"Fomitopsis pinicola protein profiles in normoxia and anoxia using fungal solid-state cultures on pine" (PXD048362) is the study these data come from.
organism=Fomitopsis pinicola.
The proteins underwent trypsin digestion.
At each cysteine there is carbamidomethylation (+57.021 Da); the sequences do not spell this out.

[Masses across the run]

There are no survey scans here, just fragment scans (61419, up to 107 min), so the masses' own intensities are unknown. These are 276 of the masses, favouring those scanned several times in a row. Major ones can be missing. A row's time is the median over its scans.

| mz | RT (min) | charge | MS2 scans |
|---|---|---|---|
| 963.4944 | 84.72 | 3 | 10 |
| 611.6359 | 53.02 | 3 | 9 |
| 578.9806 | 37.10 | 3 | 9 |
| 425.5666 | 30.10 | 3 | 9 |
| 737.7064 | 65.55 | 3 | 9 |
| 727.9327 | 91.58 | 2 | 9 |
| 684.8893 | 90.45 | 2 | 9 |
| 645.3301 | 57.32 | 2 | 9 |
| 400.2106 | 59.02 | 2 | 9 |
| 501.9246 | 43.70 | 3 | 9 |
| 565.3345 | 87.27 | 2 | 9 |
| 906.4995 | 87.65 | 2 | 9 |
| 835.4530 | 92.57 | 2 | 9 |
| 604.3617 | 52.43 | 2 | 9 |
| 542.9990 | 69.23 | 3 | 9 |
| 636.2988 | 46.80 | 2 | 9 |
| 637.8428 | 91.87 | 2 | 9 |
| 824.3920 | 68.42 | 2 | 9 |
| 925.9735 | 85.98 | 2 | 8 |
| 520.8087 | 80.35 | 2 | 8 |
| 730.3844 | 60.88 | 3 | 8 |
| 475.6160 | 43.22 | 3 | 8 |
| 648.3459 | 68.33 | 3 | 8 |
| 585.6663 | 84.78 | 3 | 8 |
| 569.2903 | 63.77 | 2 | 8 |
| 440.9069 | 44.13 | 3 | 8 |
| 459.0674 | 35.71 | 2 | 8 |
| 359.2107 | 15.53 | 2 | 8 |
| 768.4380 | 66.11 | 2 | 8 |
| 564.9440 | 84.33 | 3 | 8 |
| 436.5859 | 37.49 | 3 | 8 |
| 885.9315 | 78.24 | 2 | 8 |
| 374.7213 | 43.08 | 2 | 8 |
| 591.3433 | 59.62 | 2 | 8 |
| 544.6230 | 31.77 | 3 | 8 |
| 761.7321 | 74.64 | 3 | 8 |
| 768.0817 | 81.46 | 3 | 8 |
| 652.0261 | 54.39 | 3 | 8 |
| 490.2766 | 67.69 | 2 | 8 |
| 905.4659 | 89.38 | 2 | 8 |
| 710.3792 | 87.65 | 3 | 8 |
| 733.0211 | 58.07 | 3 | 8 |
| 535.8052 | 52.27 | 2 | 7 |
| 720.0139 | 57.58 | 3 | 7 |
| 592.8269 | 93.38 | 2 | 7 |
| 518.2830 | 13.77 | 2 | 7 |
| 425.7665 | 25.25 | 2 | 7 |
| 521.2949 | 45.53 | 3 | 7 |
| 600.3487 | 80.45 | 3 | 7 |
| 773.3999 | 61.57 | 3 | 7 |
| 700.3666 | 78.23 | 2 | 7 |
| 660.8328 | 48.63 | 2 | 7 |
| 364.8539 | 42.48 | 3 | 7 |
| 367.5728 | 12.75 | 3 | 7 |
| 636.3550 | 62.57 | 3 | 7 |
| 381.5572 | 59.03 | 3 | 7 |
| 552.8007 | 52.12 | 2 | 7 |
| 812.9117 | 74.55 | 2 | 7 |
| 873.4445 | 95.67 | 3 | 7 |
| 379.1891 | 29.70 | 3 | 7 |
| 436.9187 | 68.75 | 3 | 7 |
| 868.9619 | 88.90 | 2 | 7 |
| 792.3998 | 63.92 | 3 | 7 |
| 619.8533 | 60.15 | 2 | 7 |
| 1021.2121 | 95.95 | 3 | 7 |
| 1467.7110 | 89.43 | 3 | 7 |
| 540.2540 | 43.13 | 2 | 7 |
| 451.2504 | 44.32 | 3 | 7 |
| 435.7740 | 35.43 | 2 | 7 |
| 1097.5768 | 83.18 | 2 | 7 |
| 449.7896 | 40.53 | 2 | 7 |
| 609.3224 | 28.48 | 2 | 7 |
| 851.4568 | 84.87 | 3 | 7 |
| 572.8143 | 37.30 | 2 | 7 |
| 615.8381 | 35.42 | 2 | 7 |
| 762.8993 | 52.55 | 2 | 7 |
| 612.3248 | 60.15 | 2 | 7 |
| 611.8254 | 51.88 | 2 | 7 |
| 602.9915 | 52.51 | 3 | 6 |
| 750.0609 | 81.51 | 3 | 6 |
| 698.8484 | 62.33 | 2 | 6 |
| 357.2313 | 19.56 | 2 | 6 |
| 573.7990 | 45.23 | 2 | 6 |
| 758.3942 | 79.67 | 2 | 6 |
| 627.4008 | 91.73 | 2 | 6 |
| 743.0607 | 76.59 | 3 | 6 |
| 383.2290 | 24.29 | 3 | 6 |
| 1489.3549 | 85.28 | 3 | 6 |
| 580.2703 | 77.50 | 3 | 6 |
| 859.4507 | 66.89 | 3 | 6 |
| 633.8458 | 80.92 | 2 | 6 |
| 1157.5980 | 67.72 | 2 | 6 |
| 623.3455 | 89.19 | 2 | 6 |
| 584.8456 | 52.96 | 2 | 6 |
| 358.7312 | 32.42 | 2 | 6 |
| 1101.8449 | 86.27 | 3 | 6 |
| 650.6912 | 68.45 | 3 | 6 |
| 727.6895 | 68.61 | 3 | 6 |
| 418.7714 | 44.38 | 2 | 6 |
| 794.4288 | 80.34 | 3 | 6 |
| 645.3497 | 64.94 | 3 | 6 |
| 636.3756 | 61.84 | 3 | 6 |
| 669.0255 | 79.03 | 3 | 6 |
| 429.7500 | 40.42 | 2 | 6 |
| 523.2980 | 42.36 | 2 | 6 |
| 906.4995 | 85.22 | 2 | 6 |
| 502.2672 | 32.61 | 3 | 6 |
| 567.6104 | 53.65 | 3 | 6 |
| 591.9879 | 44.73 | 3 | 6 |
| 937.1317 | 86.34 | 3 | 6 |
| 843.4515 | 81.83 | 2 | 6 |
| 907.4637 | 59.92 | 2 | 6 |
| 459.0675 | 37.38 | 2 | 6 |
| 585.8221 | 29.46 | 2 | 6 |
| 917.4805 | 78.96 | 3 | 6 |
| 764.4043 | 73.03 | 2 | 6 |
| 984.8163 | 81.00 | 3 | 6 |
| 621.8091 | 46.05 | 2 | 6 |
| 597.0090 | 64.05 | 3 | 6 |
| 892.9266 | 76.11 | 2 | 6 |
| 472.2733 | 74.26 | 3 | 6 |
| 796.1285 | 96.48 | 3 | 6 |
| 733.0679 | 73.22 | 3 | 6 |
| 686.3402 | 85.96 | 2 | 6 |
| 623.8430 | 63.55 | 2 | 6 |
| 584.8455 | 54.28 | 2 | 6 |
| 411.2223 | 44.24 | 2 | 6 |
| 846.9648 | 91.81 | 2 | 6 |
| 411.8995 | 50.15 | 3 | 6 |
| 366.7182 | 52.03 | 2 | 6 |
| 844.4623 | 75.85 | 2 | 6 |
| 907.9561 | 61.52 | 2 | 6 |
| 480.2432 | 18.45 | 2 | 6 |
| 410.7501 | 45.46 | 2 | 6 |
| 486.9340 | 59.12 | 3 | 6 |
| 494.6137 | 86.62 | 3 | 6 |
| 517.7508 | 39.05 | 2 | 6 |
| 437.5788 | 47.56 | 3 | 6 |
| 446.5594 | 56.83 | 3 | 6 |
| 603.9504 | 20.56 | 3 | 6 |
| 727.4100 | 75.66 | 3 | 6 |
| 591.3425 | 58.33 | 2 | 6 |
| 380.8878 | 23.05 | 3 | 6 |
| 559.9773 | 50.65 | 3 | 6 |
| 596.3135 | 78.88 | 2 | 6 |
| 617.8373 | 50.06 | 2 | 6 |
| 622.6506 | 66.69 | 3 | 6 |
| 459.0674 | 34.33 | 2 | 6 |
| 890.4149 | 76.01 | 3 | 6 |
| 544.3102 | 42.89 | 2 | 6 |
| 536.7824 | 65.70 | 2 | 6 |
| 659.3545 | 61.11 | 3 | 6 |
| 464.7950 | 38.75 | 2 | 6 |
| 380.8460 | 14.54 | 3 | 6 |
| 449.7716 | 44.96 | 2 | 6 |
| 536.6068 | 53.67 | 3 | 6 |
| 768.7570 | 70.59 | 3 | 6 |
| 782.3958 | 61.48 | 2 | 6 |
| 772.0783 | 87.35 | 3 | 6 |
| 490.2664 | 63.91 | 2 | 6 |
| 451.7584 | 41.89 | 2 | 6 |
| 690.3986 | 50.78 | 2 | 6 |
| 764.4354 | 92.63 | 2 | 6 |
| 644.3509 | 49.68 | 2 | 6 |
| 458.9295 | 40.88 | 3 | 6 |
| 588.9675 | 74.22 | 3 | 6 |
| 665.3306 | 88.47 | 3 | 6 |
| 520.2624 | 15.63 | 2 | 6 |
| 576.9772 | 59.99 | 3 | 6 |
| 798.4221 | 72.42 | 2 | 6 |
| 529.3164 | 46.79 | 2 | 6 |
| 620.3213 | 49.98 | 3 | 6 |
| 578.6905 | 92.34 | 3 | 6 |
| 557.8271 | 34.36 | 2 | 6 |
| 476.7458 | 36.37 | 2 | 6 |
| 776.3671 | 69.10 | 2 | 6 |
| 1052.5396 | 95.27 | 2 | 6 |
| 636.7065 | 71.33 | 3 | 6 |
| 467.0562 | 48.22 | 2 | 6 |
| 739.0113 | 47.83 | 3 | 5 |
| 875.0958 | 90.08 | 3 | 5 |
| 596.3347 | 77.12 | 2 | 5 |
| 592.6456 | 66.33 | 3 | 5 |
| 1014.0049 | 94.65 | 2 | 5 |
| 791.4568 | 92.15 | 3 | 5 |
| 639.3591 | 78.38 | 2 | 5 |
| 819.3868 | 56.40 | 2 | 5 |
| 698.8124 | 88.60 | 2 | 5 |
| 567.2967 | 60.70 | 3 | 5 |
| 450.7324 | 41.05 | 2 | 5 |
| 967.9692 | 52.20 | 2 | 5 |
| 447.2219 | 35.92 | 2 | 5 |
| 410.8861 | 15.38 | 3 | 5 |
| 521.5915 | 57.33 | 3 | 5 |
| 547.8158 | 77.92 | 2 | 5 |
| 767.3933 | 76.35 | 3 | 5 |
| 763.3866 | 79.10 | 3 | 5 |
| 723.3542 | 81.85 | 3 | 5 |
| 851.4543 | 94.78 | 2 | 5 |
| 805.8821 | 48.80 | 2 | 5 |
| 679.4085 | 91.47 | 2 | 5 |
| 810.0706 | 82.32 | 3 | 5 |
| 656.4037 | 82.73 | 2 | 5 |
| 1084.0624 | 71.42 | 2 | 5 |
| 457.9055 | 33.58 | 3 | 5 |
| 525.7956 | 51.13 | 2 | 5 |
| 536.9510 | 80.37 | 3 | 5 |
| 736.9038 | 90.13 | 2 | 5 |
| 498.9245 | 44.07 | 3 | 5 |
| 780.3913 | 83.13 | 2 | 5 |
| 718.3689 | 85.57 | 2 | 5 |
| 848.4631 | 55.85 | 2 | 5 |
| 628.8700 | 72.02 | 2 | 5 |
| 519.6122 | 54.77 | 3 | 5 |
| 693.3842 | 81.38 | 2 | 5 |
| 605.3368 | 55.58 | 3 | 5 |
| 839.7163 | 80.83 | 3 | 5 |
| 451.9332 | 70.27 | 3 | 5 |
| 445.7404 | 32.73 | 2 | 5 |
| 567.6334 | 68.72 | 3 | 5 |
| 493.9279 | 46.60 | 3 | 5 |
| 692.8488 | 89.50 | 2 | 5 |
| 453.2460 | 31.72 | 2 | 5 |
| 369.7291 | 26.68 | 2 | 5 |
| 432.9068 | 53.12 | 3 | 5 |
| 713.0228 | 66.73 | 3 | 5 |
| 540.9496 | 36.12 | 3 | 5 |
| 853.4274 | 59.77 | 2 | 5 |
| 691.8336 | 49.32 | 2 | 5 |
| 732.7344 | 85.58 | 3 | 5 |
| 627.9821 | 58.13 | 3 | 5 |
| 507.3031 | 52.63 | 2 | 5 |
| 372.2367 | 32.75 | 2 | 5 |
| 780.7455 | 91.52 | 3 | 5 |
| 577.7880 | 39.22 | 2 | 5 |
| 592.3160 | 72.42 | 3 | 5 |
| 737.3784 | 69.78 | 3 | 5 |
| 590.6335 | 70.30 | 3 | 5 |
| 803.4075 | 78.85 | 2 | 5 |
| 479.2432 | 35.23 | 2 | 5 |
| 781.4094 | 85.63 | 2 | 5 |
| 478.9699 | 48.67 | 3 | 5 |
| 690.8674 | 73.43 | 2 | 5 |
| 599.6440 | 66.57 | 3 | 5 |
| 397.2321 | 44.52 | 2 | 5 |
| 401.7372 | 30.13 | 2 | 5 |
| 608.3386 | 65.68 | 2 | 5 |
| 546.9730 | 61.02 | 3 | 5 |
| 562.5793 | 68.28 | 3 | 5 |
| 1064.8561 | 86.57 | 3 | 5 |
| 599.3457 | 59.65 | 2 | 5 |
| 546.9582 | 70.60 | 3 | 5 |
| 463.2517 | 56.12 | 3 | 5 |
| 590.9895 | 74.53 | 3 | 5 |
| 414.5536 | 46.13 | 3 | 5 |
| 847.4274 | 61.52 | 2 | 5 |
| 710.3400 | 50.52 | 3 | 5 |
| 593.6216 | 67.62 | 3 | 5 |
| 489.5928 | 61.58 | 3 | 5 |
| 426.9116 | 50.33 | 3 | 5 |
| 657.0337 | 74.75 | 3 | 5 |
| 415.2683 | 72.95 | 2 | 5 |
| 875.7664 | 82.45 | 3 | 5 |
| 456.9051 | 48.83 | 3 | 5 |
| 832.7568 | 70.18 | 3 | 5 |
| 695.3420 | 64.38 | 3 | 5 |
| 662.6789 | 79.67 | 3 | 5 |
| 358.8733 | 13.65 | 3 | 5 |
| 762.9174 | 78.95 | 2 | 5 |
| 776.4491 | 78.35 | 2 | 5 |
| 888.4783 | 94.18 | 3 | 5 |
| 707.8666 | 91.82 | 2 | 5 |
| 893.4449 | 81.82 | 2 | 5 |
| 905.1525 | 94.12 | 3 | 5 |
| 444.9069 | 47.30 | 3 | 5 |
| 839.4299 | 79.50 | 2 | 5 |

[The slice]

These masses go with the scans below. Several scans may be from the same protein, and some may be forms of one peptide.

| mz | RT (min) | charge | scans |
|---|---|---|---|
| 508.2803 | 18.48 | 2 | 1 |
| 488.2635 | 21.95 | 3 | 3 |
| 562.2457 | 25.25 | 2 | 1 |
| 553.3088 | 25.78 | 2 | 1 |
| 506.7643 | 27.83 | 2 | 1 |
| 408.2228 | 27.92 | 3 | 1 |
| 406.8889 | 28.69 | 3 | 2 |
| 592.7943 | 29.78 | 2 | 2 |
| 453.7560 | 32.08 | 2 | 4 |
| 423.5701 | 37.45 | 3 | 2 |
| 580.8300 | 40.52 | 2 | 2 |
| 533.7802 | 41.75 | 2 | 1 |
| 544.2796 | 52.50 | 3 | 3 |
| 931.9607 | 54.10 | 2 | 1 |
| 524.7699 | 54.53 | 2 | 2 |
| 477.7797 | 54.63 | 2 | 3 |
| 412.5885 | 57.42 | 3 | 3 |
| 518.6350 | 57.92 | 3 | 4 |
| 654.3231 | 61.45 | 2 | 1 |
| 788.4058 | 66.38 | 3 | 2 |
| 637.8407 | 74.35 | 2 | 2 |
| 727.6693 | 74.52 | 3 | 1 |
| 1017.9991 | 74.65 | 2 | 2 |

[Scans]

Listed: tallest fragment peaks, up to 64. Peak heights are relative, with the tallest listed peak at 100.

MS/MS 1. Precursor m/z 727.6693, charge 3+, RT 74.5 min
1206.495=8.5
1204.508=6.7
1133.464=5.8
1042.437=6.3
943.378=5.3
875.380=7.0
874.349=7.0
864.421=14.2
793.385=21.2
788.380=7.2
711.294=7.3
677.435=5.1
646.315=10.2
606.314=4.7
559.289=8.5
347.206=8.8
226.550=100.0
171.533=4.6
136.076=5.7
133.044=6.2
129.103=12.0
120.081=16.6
Marked peaks: 347.206 y3, 559.289 y5, 646.315 y6, 793.385 y7, 864.421 y8, 711.294 b6, 874.349 b7, 1133.464 b9, 1204.508 b10, 120.081 Imm-F, 133.044 Imm-C(cam), 136.076 Imm-Y
Peptide matches:
- DIEHTDYVCALAFSPDATR (99%)
Protein: Uncharacterized protein (FOMPIDRAFT_1024294, S8FLV7, Fomitopsis schrenkii)

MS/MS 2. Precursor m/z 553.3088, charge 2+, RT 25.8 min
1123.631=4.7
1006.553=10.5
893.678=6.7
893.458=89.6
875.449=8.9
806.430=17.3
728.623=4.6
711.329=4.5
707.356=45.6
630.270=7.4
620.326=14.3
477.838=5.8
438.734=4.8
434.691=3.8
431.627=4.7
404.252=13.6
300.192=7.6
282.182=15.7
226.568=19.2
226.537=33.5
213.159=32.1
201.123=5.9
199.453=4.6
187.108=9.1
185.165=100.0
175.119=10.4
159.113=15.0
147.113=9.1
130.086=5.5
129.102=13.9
Marked peaks: 147.113 y1, 404.252 y4, 620.326 y6, 707.356 y7, 806.430 y8, 893.458 y9, 1006.553 y10, 213.159 b2, 300.192 b3, 129.102 y1-H2O, 130.086 y1-NH3, 875.449 y9-H2O, 282.182 b3-H2O, 185.165 a2, 159.113 SV-CO internal, 187.108 SV internal, 201.123 LS internal
Peptide matches:
- VLSVSSEGTVK (99%)
Protein: Uncharacterized protein (FOMPIDRAFT_1024294, S8FLV7, Fomitopsis schrenkii)

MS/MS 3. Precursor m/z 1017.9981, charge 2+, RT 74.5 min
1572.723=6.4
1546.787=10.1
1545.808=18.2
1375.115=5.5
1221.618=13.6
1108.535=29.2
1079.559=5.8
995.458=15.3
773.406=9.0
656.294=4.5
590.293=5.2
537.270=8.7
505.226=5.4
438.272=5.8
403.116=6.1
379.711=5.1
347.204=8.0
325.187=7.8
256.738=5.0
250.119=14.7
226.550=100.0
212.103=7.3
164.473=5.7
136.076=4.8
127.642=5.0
Marked peaks: 347.204 y3, 590.293 y6, 995.458 y9, 1108.535 y10, 1221.618 y11, 1545.808 y14, 773.406 y14^2, 250.119 a2, 325.187 PNL internal, 438.272 PNLI internal, 537.270 PDPNL internal, 136.076 Imm-Y
Peptide matches:
- NYPDPNLIINQYGADATR (90%)
Protein: Isoleucine--tRNA ligase, cytoplasmic (FOMPIDRAFT_38640, S8DYD4, Fomitopsis schrenkii)

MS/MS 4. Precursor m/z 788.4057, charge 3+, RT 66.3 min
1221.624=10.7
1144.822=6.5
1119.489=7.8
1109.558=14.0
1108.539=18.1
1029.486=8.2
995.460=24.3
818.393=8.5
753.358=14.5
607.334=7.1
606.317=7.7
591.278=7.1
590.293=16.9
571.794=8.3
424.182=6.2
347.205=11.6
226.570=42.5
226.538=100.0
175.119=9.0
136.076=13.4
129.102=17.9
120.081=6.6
Compared with scan 3, this peptide measures about 328.21 Da heavier. The peaks in common include that scan's y3, y6, y9, y10 and y11.
Marked peaks: 175.119 y1, 347.205 y3, 590.293 y6, 753.358 y7, 995.460 y9, 1108.539 y10, 1221.624 y11, 606.317 b5, 818.393 b7, 1029.486 b9, 571.794 b10^2, 424.182 PDPN internal, 136.076 Imm-Y
Peptide matches:
- SLKNYPDPNLIINQYGADATR (99%)
Protein: Isoleucine--tRNA ligase, cytoplasmic (FOMPIDRAFT_38640, S8DYD4, Fomitopsis schrenkii)

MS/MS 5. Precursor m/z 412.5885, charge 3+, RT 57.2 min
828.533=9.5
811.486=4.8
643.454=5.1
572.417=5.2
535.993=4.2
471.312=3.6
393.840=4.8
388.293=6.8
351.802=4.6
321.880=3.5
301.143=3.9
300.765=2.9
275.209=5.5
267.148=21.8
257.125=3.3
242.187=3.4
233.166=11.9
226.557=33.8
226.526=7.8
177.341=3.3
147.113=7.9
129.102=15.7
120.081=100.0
Marked peaks: 147.113 y1, 275.209 y2, 388.293 y3, 572.417 y5, 643.454 y6, 828.533 y8, 471.312 y9^2, 129.102 y1-H2O, 267.148 a2, 242.187 LK internal, 257.125 GQA internal, 120.081 Imm-F
Peptide matches:
- FFLGQAALLKK (99%)
Protein: Isoleucine--tRNA ligase, cytoplasmic (FOMPIDRAFT_38640, S8DYD4, Fomitopsis schrenkii)

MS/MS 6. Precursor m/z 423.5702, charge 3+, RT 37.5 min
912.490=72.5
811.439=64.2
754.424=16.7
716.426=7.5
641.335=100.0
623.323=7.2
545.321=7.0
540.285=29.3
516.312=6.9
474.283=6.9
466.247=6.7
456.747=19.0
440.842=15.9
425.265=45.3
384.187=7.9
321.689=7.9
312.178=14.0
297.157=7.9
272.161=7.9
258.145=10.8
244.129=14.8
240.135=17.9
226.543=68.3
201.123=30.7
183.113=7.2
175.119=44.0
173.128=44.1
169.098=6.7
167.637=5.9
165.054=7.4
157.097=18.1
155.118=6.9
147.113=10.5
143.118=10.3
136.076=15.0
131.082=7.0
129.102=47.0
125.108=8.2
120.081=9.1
Marked peaks: 175.119 y1, 312.178 y2, 425.265 y3, 540.285 y4, 641.335 y5, 754.424 y6, 811.439 y7, 912.490 y8, 456.747 y8^2, 201.123 b2, 258.145 b3, 623.323 y5-H2O, 183.113 b2-H2O, 240.135 b3-H2O, 173.128 a2, 129.102 GV-CO internal, 157.097 GV internal, 244.129 SGV internal, 272.161 TGI internal
Peptide matches:
- LSGVTGITDLHR (99%)
Protein: Isoleucine--tRNA ligase, cytoplasmic (FOMPIDRAFT_38640, S8DYD4, Fomitopsis schrenkii)

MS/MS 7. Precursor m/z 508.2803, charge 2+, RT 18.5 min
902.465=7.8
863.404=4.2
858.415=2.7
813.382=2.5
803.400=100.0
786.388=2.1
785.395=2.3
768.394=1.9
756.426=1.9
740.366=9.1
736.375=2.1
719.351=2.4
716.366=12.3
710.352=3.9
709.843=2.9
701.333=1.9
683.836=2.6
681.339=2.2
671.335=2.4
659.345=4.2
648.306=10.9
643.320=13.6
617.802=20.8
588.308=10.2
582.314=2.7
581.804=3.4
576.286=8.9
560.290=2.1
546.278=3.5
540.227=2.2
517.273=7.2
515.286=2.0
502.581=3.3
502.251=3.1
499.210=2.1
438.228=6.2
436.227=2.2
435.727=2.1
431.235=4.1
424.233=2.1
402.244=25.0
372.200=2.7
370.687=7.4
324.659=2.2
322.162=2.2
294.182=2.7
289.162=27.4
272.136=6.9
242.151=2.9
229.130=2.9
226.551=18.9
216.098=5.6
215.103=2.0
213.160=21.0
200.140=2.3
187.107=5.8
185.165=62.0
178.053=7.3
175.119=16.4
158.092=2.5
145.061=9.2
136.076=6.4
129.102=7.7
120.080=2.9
Marked peaks: 175.119 y1, 402.244 y4, 517.273 y5, 588.308 y6, 659.345 y7, 716.366 y8, 803.400 y9, 902.465 y10, 213.160 b2, 671.335 b8, 158.092 y1-NH3, 229.130 y2-NH3, 785.395 y9-H2O, 185.165 a2, 145.061 SG internal, 187.107 VS internal, 216.098 SGA internal
Peptide matches:
- IVSGAADGVAR (98%)
Protein: Uncharacterized protein (FOMPIDRAFT_1024294, S8FLV7, Fomitopsis schrenkii)

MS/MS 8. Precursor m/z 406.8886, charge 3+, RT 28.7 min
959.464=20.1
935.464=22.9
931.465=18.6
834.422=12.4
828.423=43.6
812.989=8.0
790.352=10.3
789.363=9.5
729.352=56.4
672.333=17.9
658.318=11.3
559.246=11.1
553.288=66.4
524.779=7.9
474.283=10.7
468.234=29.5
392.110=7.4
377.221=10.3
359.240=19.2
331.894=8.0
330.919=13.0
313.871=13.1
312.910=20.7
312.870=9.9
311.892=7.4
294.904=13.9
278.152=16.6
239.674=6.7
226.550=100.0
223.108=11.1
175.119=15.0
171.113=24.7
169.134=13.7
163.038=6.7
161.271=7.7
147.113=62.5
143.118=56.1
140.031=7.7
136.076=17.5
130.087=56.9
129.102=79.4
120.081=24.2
Marked peaks: 147.113 y1, 278.152 y2, 377.221 y3, 834.422 y7, 935.464 y8, 468.234 y8^2, 524.779 y9^2, 553.288 y10^2, 171.113 b2, 129.102 y1-H2O, 130.087 y1-NH3, 143.118 a2
Peptide matches:
- LGITGREDVMK (99%)
Protein: Isoleucine--tRNA ligase, cytoplasmic (FOMPIDRAFT_38640, S8DYD4, Fomitopsis schrenkii)

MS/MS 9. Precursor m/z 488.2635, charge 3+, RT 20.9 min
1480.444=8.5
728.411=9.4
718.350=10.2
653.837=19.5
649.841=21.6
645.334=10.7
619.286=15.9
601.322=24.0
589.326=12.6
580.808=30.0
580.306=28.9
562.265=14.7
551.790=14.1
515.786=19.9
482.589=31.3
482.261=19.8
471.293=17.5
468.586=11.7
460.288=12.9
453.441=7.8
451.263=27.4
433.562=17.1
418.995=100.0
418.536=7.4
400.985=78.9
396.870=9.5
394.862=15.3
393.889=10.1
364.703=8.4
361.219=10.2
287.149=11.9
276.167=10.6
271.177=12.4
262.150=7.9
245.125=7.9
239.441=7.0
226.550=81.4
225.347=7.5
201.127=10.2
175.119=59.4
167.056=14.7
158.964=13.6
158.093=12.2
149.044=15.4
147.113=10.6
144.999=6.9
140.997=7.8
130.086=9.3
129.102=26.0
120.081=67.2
Marked peaks: 175.119 y1, 262.150 y2, 361.219 y3, 460.288 y4, 589.326 y5, 451.263 y8^2, 515.786 y9^2, 580.306 y10^2, 562.265 b4, 619.286 b5, 718.350 b6, 551.790 b9^2, 601.322 b10^2, 158.093 y1-NH3, 245.125 y2-NH3, 728.411 y6-NH3, 364.703 y6-NH3^2, 649.841 y11-NH3^2, 287.149 b2-NH3, 482.261 precursor-H2O^3, 482.589 precursor-NH3^3, 120.081 Imm-F, 580.808 y10^2 isotope
Peptide matches:
- FREEGVREVVSR (99%)
Protein: Isoleucine--tRNA ligase, cytoplasmic (FOMPIDRAFT_38640, S8DYD4, Fomitopsis schrenkii)

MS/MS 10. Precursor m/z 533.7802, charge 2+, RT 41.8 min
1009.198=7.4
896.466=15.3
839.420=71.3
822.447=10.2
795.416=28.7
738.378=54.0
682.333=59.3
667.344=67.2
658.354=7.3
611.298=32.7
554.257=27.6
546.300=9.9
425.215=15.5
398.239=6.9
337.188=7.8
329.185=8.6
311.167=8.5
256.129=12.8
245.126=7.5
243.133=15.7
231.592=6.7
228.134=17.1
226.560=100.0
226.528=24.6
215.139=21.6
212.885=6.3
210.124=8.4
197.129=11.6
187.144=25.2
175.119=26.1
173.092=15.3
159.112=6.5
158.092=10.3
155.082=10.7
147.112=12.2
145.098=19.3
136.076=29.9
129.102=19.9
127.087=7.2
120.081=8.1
Marked peaks: 175.119 y1, 425.215 y3, 554.257 y4, 667.344 y5, 738.378 y6, 839.420 y7, 228.134 b3, 329.185 b4, 158.092 y1-NH3, 245.126 y2-NH3, 210.124 b3-H2O, 311.167 b4-H2O, 187.144 IT-CO internal, 197.129 IT-H2O internal, 215.139 IT internal, 243.133 LE internal, 136.076 Imm-Y
Peptide matches:
- GGITALEYSR (99%)
Protein: Uncharacterized protein (FOMPIDRAFT_1024294, S8FLV7, Fomitopsis schrenkii)
Likely also present: ATTLAAMAYR/2 at m/z 534.78, with 173.092 b2, 611.298 y5, 682.333 y6, 795.416 y7, 896.466 y8

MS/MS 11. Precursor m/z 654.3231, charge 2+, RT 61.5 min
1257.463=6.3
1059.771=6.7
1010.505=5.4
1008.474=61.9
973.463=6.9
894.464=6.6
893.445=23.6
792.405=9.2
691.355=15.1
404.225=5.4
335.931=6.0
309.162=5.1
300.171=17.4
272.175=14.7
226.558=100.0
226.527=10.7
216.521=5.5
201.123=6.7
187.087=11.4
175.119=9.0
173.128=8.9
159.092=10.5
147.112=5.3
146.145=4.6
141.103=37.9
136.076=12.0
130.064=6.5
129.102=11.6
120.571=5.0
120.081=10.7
Marked peaks: 175.119 y1, 404.225 y3, 691.355 y5, 792.405 y6, 893.445 y7, 1008.474 y8, 300.171 b2, 272.175 a2, 159.092 Imm-W
Peptide matches:
- LWDTTTWTQR (99%)
Protein: Uncharacterized protein (FOMPIDRAFT_1024294, S8FLV7, Fomitopsis schrenkii)

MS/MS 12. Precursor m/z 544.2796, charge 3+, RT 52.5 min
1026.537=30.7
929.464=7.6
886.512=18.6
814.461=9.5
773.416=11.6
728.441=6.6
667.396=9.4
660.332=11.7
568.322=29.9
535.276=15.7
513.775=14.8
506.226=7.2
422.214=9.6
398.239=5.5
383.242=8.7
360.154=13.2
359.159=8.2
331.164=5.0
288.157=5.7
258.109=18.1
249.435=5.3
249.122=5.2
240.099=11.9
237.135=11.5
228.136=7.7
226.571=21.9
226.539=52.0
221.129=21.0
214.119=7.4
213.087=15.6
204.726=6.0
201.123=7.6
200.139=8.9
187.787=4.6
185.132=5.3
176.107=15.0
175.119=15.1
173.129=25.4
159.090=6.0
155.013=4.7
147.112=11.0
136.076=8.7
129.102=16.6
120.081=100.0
Marked peaks: 147.112 y1, 383.242 y3, 568.322 y5, 667.396 y6, 814.461 y7, 1026.537 y9, 513.775 y9^2, 249.122 b2, 506.226 b4, 129.102 y1-H2O, 360.154 b3-H2O, 221.129 a2, 200.139 QV-CO internal, 213.087 PD internal, 228.136 QV internal, 237.135 HV internal, 240.099 EQ-H2O internal, 258.109 EQ internal, 359.159 TEQ internal, 422.214 VGQH internal, 120.081 Imm-F
Peptide matches:
- FTEQVPDFVGQHVK (99%)
Protein: Isoleucine--tRNA ligase, cytoplasmic (FOMPIDRAFT_38640, S8DYD4, Fomitopsis schrenkii)

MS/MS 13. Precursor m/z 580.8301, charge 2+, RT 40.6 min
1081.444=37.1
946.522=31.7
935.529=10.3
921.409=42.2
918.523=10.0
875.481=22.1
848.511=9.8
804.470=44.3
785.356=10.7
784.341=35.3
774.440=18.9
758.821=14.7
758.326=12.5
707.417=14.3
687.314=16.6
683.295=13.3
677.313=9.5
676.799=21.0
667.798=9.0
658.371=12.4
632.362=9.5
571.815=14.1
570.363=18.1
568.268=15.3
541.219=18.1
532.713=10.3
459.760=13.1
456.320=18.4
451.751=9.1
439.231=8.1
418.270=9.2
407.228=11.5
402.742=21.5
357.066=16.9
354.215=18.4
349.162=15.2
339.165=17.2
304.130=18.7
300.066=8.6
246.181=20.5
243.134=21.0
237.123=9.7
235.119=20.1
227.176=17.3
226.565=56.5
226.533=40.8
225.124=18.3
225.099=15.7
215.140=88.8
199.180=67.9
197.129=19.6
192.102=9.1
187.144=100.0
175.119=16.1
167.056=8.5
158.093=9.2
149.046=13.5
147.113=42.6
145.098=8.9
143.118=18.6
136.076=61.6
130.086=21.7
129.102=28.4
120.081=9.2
Marked peaks: 147.113 y1, 246.181 y2, 418.270 y4, 632.362 y6, 774.440 y8, 875.481 y9, 946.522 y10, 215.140 b2, 129.102 y1-H2O, 130.086 y1-NH3, 197.129 b2-H2O, 187.144 a2, 571.815 precursor-H2O^2
Peptide matches:
- TLATAAVDATVK (99%)
Protein: Uncharacterized protein (FOMPIDRAFT_1024294, S8FLV7, Fomitopsis schrenkii)

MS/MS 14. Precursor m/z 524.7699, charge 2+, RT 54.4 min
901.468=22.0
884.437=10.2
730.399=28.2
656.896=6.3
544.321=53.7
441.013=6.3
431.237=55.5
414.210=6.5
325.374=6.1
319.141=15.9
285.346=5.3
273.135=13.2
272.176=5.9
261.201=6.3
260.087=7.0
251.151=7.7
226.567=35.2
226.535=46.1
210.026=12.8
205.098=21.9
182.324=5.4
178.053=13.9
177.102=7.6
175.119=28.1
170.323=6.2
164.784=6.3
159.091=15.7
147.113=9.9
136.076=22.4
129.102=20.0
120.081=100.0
Marked peaks: 175.119 y1, 431.237 y4, 544.321 y5, 730.399 y6, 901.468 y8, 205.098 b2, 319.141 b3, 414.210 y4-NH3, 884.437 y8-NH3, 177.102 a2, 120.081 Imm-F, 159.091 Imm-W
Peptide matches:
- FGNWLANAR (99%)
Protein: Isoleucine--tRNA ligase, cytoplasmic (FOMPIDRAFT_38640, S8DYD4, Fomitopsis schrenkii)

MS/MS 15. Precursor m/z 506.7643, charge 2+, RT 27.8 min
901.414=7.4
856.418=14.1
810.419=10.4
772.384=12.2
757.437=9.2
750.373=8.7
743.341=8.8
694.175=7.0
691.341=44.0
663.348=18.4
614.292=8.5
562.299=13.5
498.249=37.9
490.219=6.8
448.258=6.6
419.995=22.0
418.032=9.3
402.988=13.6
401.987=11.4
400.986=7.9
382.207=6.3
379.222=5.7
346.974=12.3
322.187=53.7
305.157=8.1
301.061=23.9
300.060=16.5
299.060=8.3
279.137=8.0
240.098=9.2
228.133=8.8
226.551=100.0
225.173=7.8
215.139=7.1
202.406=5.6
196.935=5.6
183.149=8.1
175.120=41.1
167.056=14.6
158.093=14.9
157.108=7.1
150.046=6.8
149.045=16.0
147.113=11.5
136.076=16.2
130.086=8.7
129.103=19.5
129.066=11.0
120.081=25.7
Marked peaks: 175.120 y1, 322.187 y2, 614.292 y4, 743.341 y5, 856.418 y6, 562.299 b4, 691.341 b5, 157.108 y1-H2O, 158.093 y1-NH3, 305.157 y2-NH3, 382.207 b3-NH3, 663.348 a5, 498.249 precursor-NH3^2, 120.081 Imm-F, 136.076 Imm-Y
Peptide matches:
- RLEYEFR (99%)
Protein: Uncharacterized protein (FOMPIDRAFT_1024294, S8FLV7, Fomitopsis schrenkii)

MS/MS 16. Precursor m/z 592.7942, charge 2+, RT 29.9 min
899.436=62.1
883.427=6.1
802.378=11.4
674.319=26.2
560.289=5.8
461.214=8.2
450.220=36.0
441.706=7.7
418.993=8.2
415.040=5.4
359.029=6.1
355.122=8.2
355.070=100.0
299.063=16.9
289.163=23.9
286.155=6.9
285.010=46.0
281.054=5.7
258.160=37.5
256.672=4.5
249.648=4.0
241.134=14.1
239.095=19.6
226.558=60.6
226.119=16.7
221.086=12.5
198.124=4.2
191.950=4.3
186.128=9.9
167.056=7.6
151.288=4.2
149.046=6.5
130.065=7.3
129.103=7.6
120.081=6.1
Marked peaks: 289.163 y2, 461.214 y4, 560.289 y5, 674.319 y6, 802.378 y7, 899.436 y8, 450.220 y8^2, 286.155 b2, 441.706 y8-NH3^2, 258.160 a2
Peptide matches:
- WVPQNVGDNR (99%)
Protein: Isoleucine--tRNA ligase, cytoplasmic (FOMPIDRAFT_38640, S8DYD4, Fomitopsis schrenkii)

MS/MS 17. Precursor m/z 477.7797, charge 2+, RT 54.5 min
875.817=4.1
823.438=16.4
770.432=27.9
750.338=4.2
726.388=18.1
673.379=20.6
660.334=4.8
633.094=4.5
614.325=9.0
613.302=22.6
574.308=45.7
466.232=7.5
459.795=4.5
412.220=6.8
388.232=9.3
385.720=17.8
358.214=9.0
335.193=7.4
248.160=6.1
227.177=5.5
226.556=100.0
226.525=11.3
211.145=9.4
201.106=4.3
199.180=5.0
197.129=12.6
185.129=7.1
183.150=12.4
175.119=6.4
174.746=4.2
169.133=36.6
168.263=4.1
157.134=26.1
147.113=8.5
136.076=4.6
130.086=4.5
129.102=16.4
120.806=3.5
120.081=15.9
Marked peaks: 175.119 y1, 388.232 y3, 574.308 y4, 673.379 y5, 770.432 y6, 385.720 y6^2, 185.129 b2, 157.134 a2
Peptide matches:
- AIPVWNVR (99%)
Protein: Isoleucine--tRNA ligase, cytoplasmic (FOMPIDRAFT_38640, S8DYD4, Fomitopsis schrenkii)

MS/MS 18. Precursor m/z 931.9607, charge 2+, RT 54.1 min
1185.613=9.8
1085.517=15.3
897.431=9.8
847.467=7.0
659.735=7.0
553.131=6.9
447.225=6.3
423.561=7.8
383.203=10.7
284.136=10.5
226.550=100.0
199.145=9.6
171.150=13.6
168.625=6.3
Marked peaks: 284.136 y2, 383.203 y3, 897.431 y9, 1085.517 y11, 199.145 b2, 171.150 a2
Peptide matches:
- VVTDTYVTSADGTGIVHQ (90%)
Protein: Isoleucine--tRNA ligase, cytoplasmic (FOMPIDRAFT_38640, S8DYD4, Fomitopsis schrenkii)

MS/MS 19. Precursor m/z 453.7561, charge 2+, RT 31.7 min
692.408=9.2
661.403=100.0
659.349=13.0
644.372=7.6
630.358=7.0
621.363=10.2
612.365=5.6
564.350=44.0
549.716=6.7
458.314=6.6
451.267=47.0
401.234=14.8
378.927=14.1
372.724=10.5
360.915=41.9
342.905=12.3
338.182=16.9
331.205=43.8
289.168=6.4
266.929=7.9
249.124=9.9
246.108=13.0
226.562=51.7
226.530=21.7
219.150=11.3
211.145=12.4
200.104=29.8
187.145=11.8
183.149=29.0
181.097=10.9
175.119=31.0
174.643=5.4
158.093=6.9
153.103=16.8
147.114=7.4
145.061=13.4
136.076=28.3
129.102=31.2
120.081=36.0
Marked peaks: 175.119 y1, 338.182 y2, 451.267 y3, 564.350 y4, 661.403 y5, 331.205 y5^2, 145.061 b2, 246.108 b3, 158.093 y1-NH3, 644.372 y5-NH3, 372.724 y6-H2O^2, 401.234 y7-H2O^2, 183.149 PL-CO internal, 211.145 PL internal, 136.076 Imm-Y
Peptide matches:
- SGTPLIYR (99%)
Protein: Isoleucine--tRNA ligase, cytoplasmic (FOMPIDRAFT_38640, S8DYD4, Fomitopsis schrenkii)

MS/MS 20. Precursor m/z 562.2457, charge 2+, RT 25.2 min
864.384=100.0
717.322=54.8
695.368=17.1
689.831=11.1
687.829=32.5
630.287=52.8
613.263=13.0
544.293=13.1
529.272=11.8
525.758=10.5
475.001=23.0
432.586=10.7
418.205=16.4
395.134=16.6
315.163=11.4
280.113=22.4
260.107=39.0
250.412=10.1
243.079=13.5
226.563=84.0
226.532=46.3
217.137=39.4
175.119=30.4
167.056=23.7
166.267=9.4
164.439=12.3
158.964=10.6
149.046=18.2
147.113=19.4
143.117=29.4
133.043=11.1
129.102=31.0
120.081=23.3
Marked peaks: 175.119 y1, 418.205 y3, 630.287 y5, 717.322 y6, 864.384 y7, 260.107 b2, 613.263 y5-NH3, 120.081 Imm-F, 133.043 Imm-C(cam)
Peptide matches:
- VCFSPDNER (99%)
Protein: Uncharacterized protein (FOMPIDRAFT_1024294, S8FLV7, Fomitopsis schrenkii)

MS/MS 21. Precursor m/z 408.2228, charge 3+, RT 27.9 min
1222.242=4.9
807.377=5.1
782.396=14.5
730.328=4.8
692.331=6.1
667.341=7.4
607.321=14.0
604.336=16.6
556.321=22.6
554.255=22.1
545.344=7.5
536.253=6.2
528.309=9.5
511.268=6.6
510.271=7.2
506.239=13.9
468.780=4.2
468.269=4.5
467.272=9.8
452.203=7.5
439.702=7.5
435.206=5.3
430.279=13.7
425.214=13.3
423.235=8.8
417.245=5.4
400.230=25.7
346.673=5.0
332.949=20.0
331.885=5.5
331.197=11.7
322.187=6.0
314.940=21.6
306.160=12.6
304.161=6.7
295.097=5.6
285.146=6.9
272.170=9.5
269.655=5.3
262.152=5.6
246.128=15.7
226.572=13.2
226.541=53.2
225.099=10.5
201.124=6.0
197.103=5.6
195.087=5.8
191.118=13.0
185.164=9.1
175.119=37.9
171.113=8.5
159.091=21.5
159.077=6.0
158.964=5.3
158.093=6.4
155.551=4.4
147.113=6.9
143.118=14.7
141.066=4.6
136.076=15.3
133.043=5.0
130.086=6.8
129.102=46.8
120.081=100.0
Relative to scan 10, this peptide measures about 156.10 Da heavier. Shared peaks include that scan's y1, y3, y4 and y5.
Marked peaks: 175.119 y1, 262.152 y2, 425.214 y3, 554.255 y4, 667.341 y5, 556.321 b6, 158.093 y1-NH3, 197.103 b2-NH3, 467.272 b5-H2O, 269.655 b6-H2O^2, 136.076 Imm-Y
Peptide matches:
- RGGITALEYSR (95%)
Protein: Uncharacterized protein (FOMPIDRAFT_1024294, S8FLV7, Fomitopsis schrenkii)

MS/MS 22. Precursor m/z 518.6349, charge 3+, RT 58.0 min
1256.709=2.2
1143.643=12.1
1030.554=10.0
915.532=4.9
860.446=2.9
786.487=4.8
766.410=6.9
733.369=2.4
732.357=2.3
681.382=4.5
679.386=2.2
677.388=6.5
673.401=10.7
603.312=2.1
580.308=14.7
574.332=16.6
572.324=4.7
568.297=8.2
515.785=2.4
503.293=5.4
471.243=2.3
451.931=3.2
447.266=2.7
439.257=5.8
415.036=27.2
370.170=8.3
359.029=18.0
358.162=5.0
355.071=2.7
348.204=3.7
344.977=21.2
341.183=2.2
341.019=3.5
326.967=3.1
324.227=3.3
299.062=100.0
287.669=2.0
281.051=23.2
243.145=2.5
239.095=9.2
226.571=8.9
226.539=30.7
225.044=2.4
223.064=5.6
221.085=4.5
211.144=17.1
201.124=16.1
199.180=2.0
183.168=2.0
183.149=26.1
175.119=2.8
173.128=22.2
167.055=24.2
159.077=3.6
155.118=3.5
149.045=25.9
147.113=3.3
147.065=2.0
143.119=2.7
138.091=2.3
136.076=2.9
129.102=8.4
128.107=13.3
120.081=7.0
Marked peaks: 147.113 y1, 503.293 y4, 574.332 y5, 287.669 y5^2, 673.401 y6, 786.487 y7, 915.532 y8, 1030.554 y9, 515.785 y9^2, 1143.643 y10, 572.324 y10^2, 1256.709 y11, 677.388 y12^2, 451.931 y12^3, 201.124 b2, 129.102 y1-H2O, 173.128 a2, 324.227 PII internal, 358.162 IDE internal, 439.257 PIID internal, 471.243 IIDE internal, 568.297 PIIDE internal, 681.382 PIIDEL internal
Peptide matches:
- VTPIIDELVANNKK (99%)
Protein: Isoleucine--tRNA ligase, cytoplasmic (FOMPIDRAFT_38640, S8DYD4, Fomitopsis schrenkii)

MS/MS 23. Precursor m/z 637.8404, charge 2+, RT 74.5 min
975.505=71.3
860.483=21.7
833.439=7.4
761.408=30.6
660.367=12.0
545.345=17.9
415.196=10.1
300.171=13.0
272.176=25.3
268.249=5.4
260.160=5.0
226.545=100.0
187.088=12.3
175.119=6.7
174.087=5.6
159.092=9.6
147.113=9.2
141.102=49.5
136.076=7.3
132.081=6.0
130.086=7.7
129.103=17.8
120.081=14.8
Marked peaks: 175.119 y1, 545.345 y5, 660.367 y6, 761.408 y7, 860.483 y8, 975.505 y9, 300.171 b2, 415.196 b3, 272.176 a2, 159.092 Imm-W
Peptide matches:
- LWDVTDASVLR (99%)
Protein: Uncharacterized protein (FOMPIDRAFT_1024294, S8FLV7, Fomitopsis schrenkii)

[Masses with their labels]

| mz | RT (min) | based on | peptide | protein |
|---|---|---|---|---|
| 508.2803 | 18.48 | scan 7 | IVSGAADGVAR | Uncharacterized protein (S8FLV7) |
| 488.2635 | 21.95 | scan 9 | FREEGVREVVSR | Isoleucine--tRNA ligase, cytoplasmic (S8DYD4) |
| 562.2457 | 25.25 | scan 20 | VCFSPDNER | Uncharacterized protein (S8FLV7) |
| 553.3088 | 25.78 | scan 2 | VLSVSSEGTVK | Uncharacterized protein (S8FLV7) |
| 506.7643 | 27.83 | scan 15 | RLEYEFR | Uncharacterized protein (S8FLV7) |
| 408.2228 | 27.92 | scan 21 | RGGITALEYSR | Uncharacterized protein (S8FLV7) |
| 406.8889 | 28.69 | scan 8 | LGITGREDVMK | Isoleucine--tRNA ligase, cytoplasmic (S8DYD4) |
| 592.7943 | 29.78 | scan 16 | WVPQNVGDNR | Isoleucine--tRNA ligase, cytoplasmic (S8DYD4) |
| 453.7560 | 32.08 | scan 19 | SGTPLIYR | Isoleucine--tRNA ligase, cytoplasmic (S8DYD4) |
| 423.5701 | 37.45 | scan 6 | LSGVTGITDLHR | Isoleucine--tRNA ligase, cytoplasmic (S8DYD4) |
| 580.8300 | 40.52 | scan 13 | TLATAAVDATVK | Uncharacterized protein (S8FLV7) |
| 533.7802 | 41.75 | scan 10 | GGITALEYSR | Uncharacterized protein (S8FLV7) |
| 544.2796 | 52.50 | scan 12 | FTEQVPDFVGQHVK | Isoleucine--tRNA ligase, cytoplasmic (S8DYD4) |
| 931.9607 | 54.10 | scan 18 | VVTDTYVTSADGTGIVHQ | Isoleucine--tRNA ligase, cytoplasmic (S8DYD4) |
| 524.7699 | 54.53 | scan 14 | FGNWLANAR | Isoleucine--tRNA ligase, cytoplasmic (S8DYD4) |
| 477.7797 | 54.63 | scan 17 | AIPVWNVR | Isoleucine--tRNA ligase, cytoplasmic (S8DYD4) |
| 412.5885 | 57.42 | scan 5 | FFLGQAALLKK | Isoleucine--tRNA ligase, cytoplasmic (S8DYD4) |
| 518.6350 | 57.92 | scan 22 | VTPIIDELVANNKK | Isoleucine--tRNA ligase, cytoplasmic (S8DYD4) |
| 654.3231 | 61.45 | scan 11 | LWDTTTWTQR | Uncharacterized protein (S8FLV7) |
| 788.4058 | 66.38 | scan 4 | SLKNYPDPNLIINQYGADATR | Isoleucine--tRNA ligase, cytoplasmic (S8DYD4) |
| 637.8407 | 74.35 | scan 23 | LWDVTDASVLR | Uncharacterized protein (S8FLV7) |
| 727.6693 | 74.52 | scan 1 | DIEHTDYVCALAFSPDATR | Uncharacterized protein (S8FLV7) |
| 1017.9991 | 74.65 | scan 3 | NYPDPNLIINQYGADATR | Isoleucine--tRNA ligase, cytoplasmic (S8DYD4) |

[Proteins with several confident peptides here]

- Scans 1, 2, 7, 10, 11, 13, 15, 20, 21 and 23: 10 peptides of Uncharacterized protein (FOMPIDRAFT_1024294, S8FLV7, Fomitopsis schrenkii). These scans cover residues 58-68, 91-116, 158-179, 201-222, 284-294 and 359-367 of its 419 residues.
- Scans 3, 4, 5, 6, 8, 9, 12, 14, 16, 17, 18, 19 and 22: 13 peptides of Isoleucine--tRNA ligase, cytoplasmic (FOMPIDRAFT_38640, S8DYD4, Fomitopsis schrenkii). These scans cover residues 103-113, 312-329, 363-376, 408-437, 440-458, 495-506, 610-630, 646-657 and 668-678 of its 1082 residues.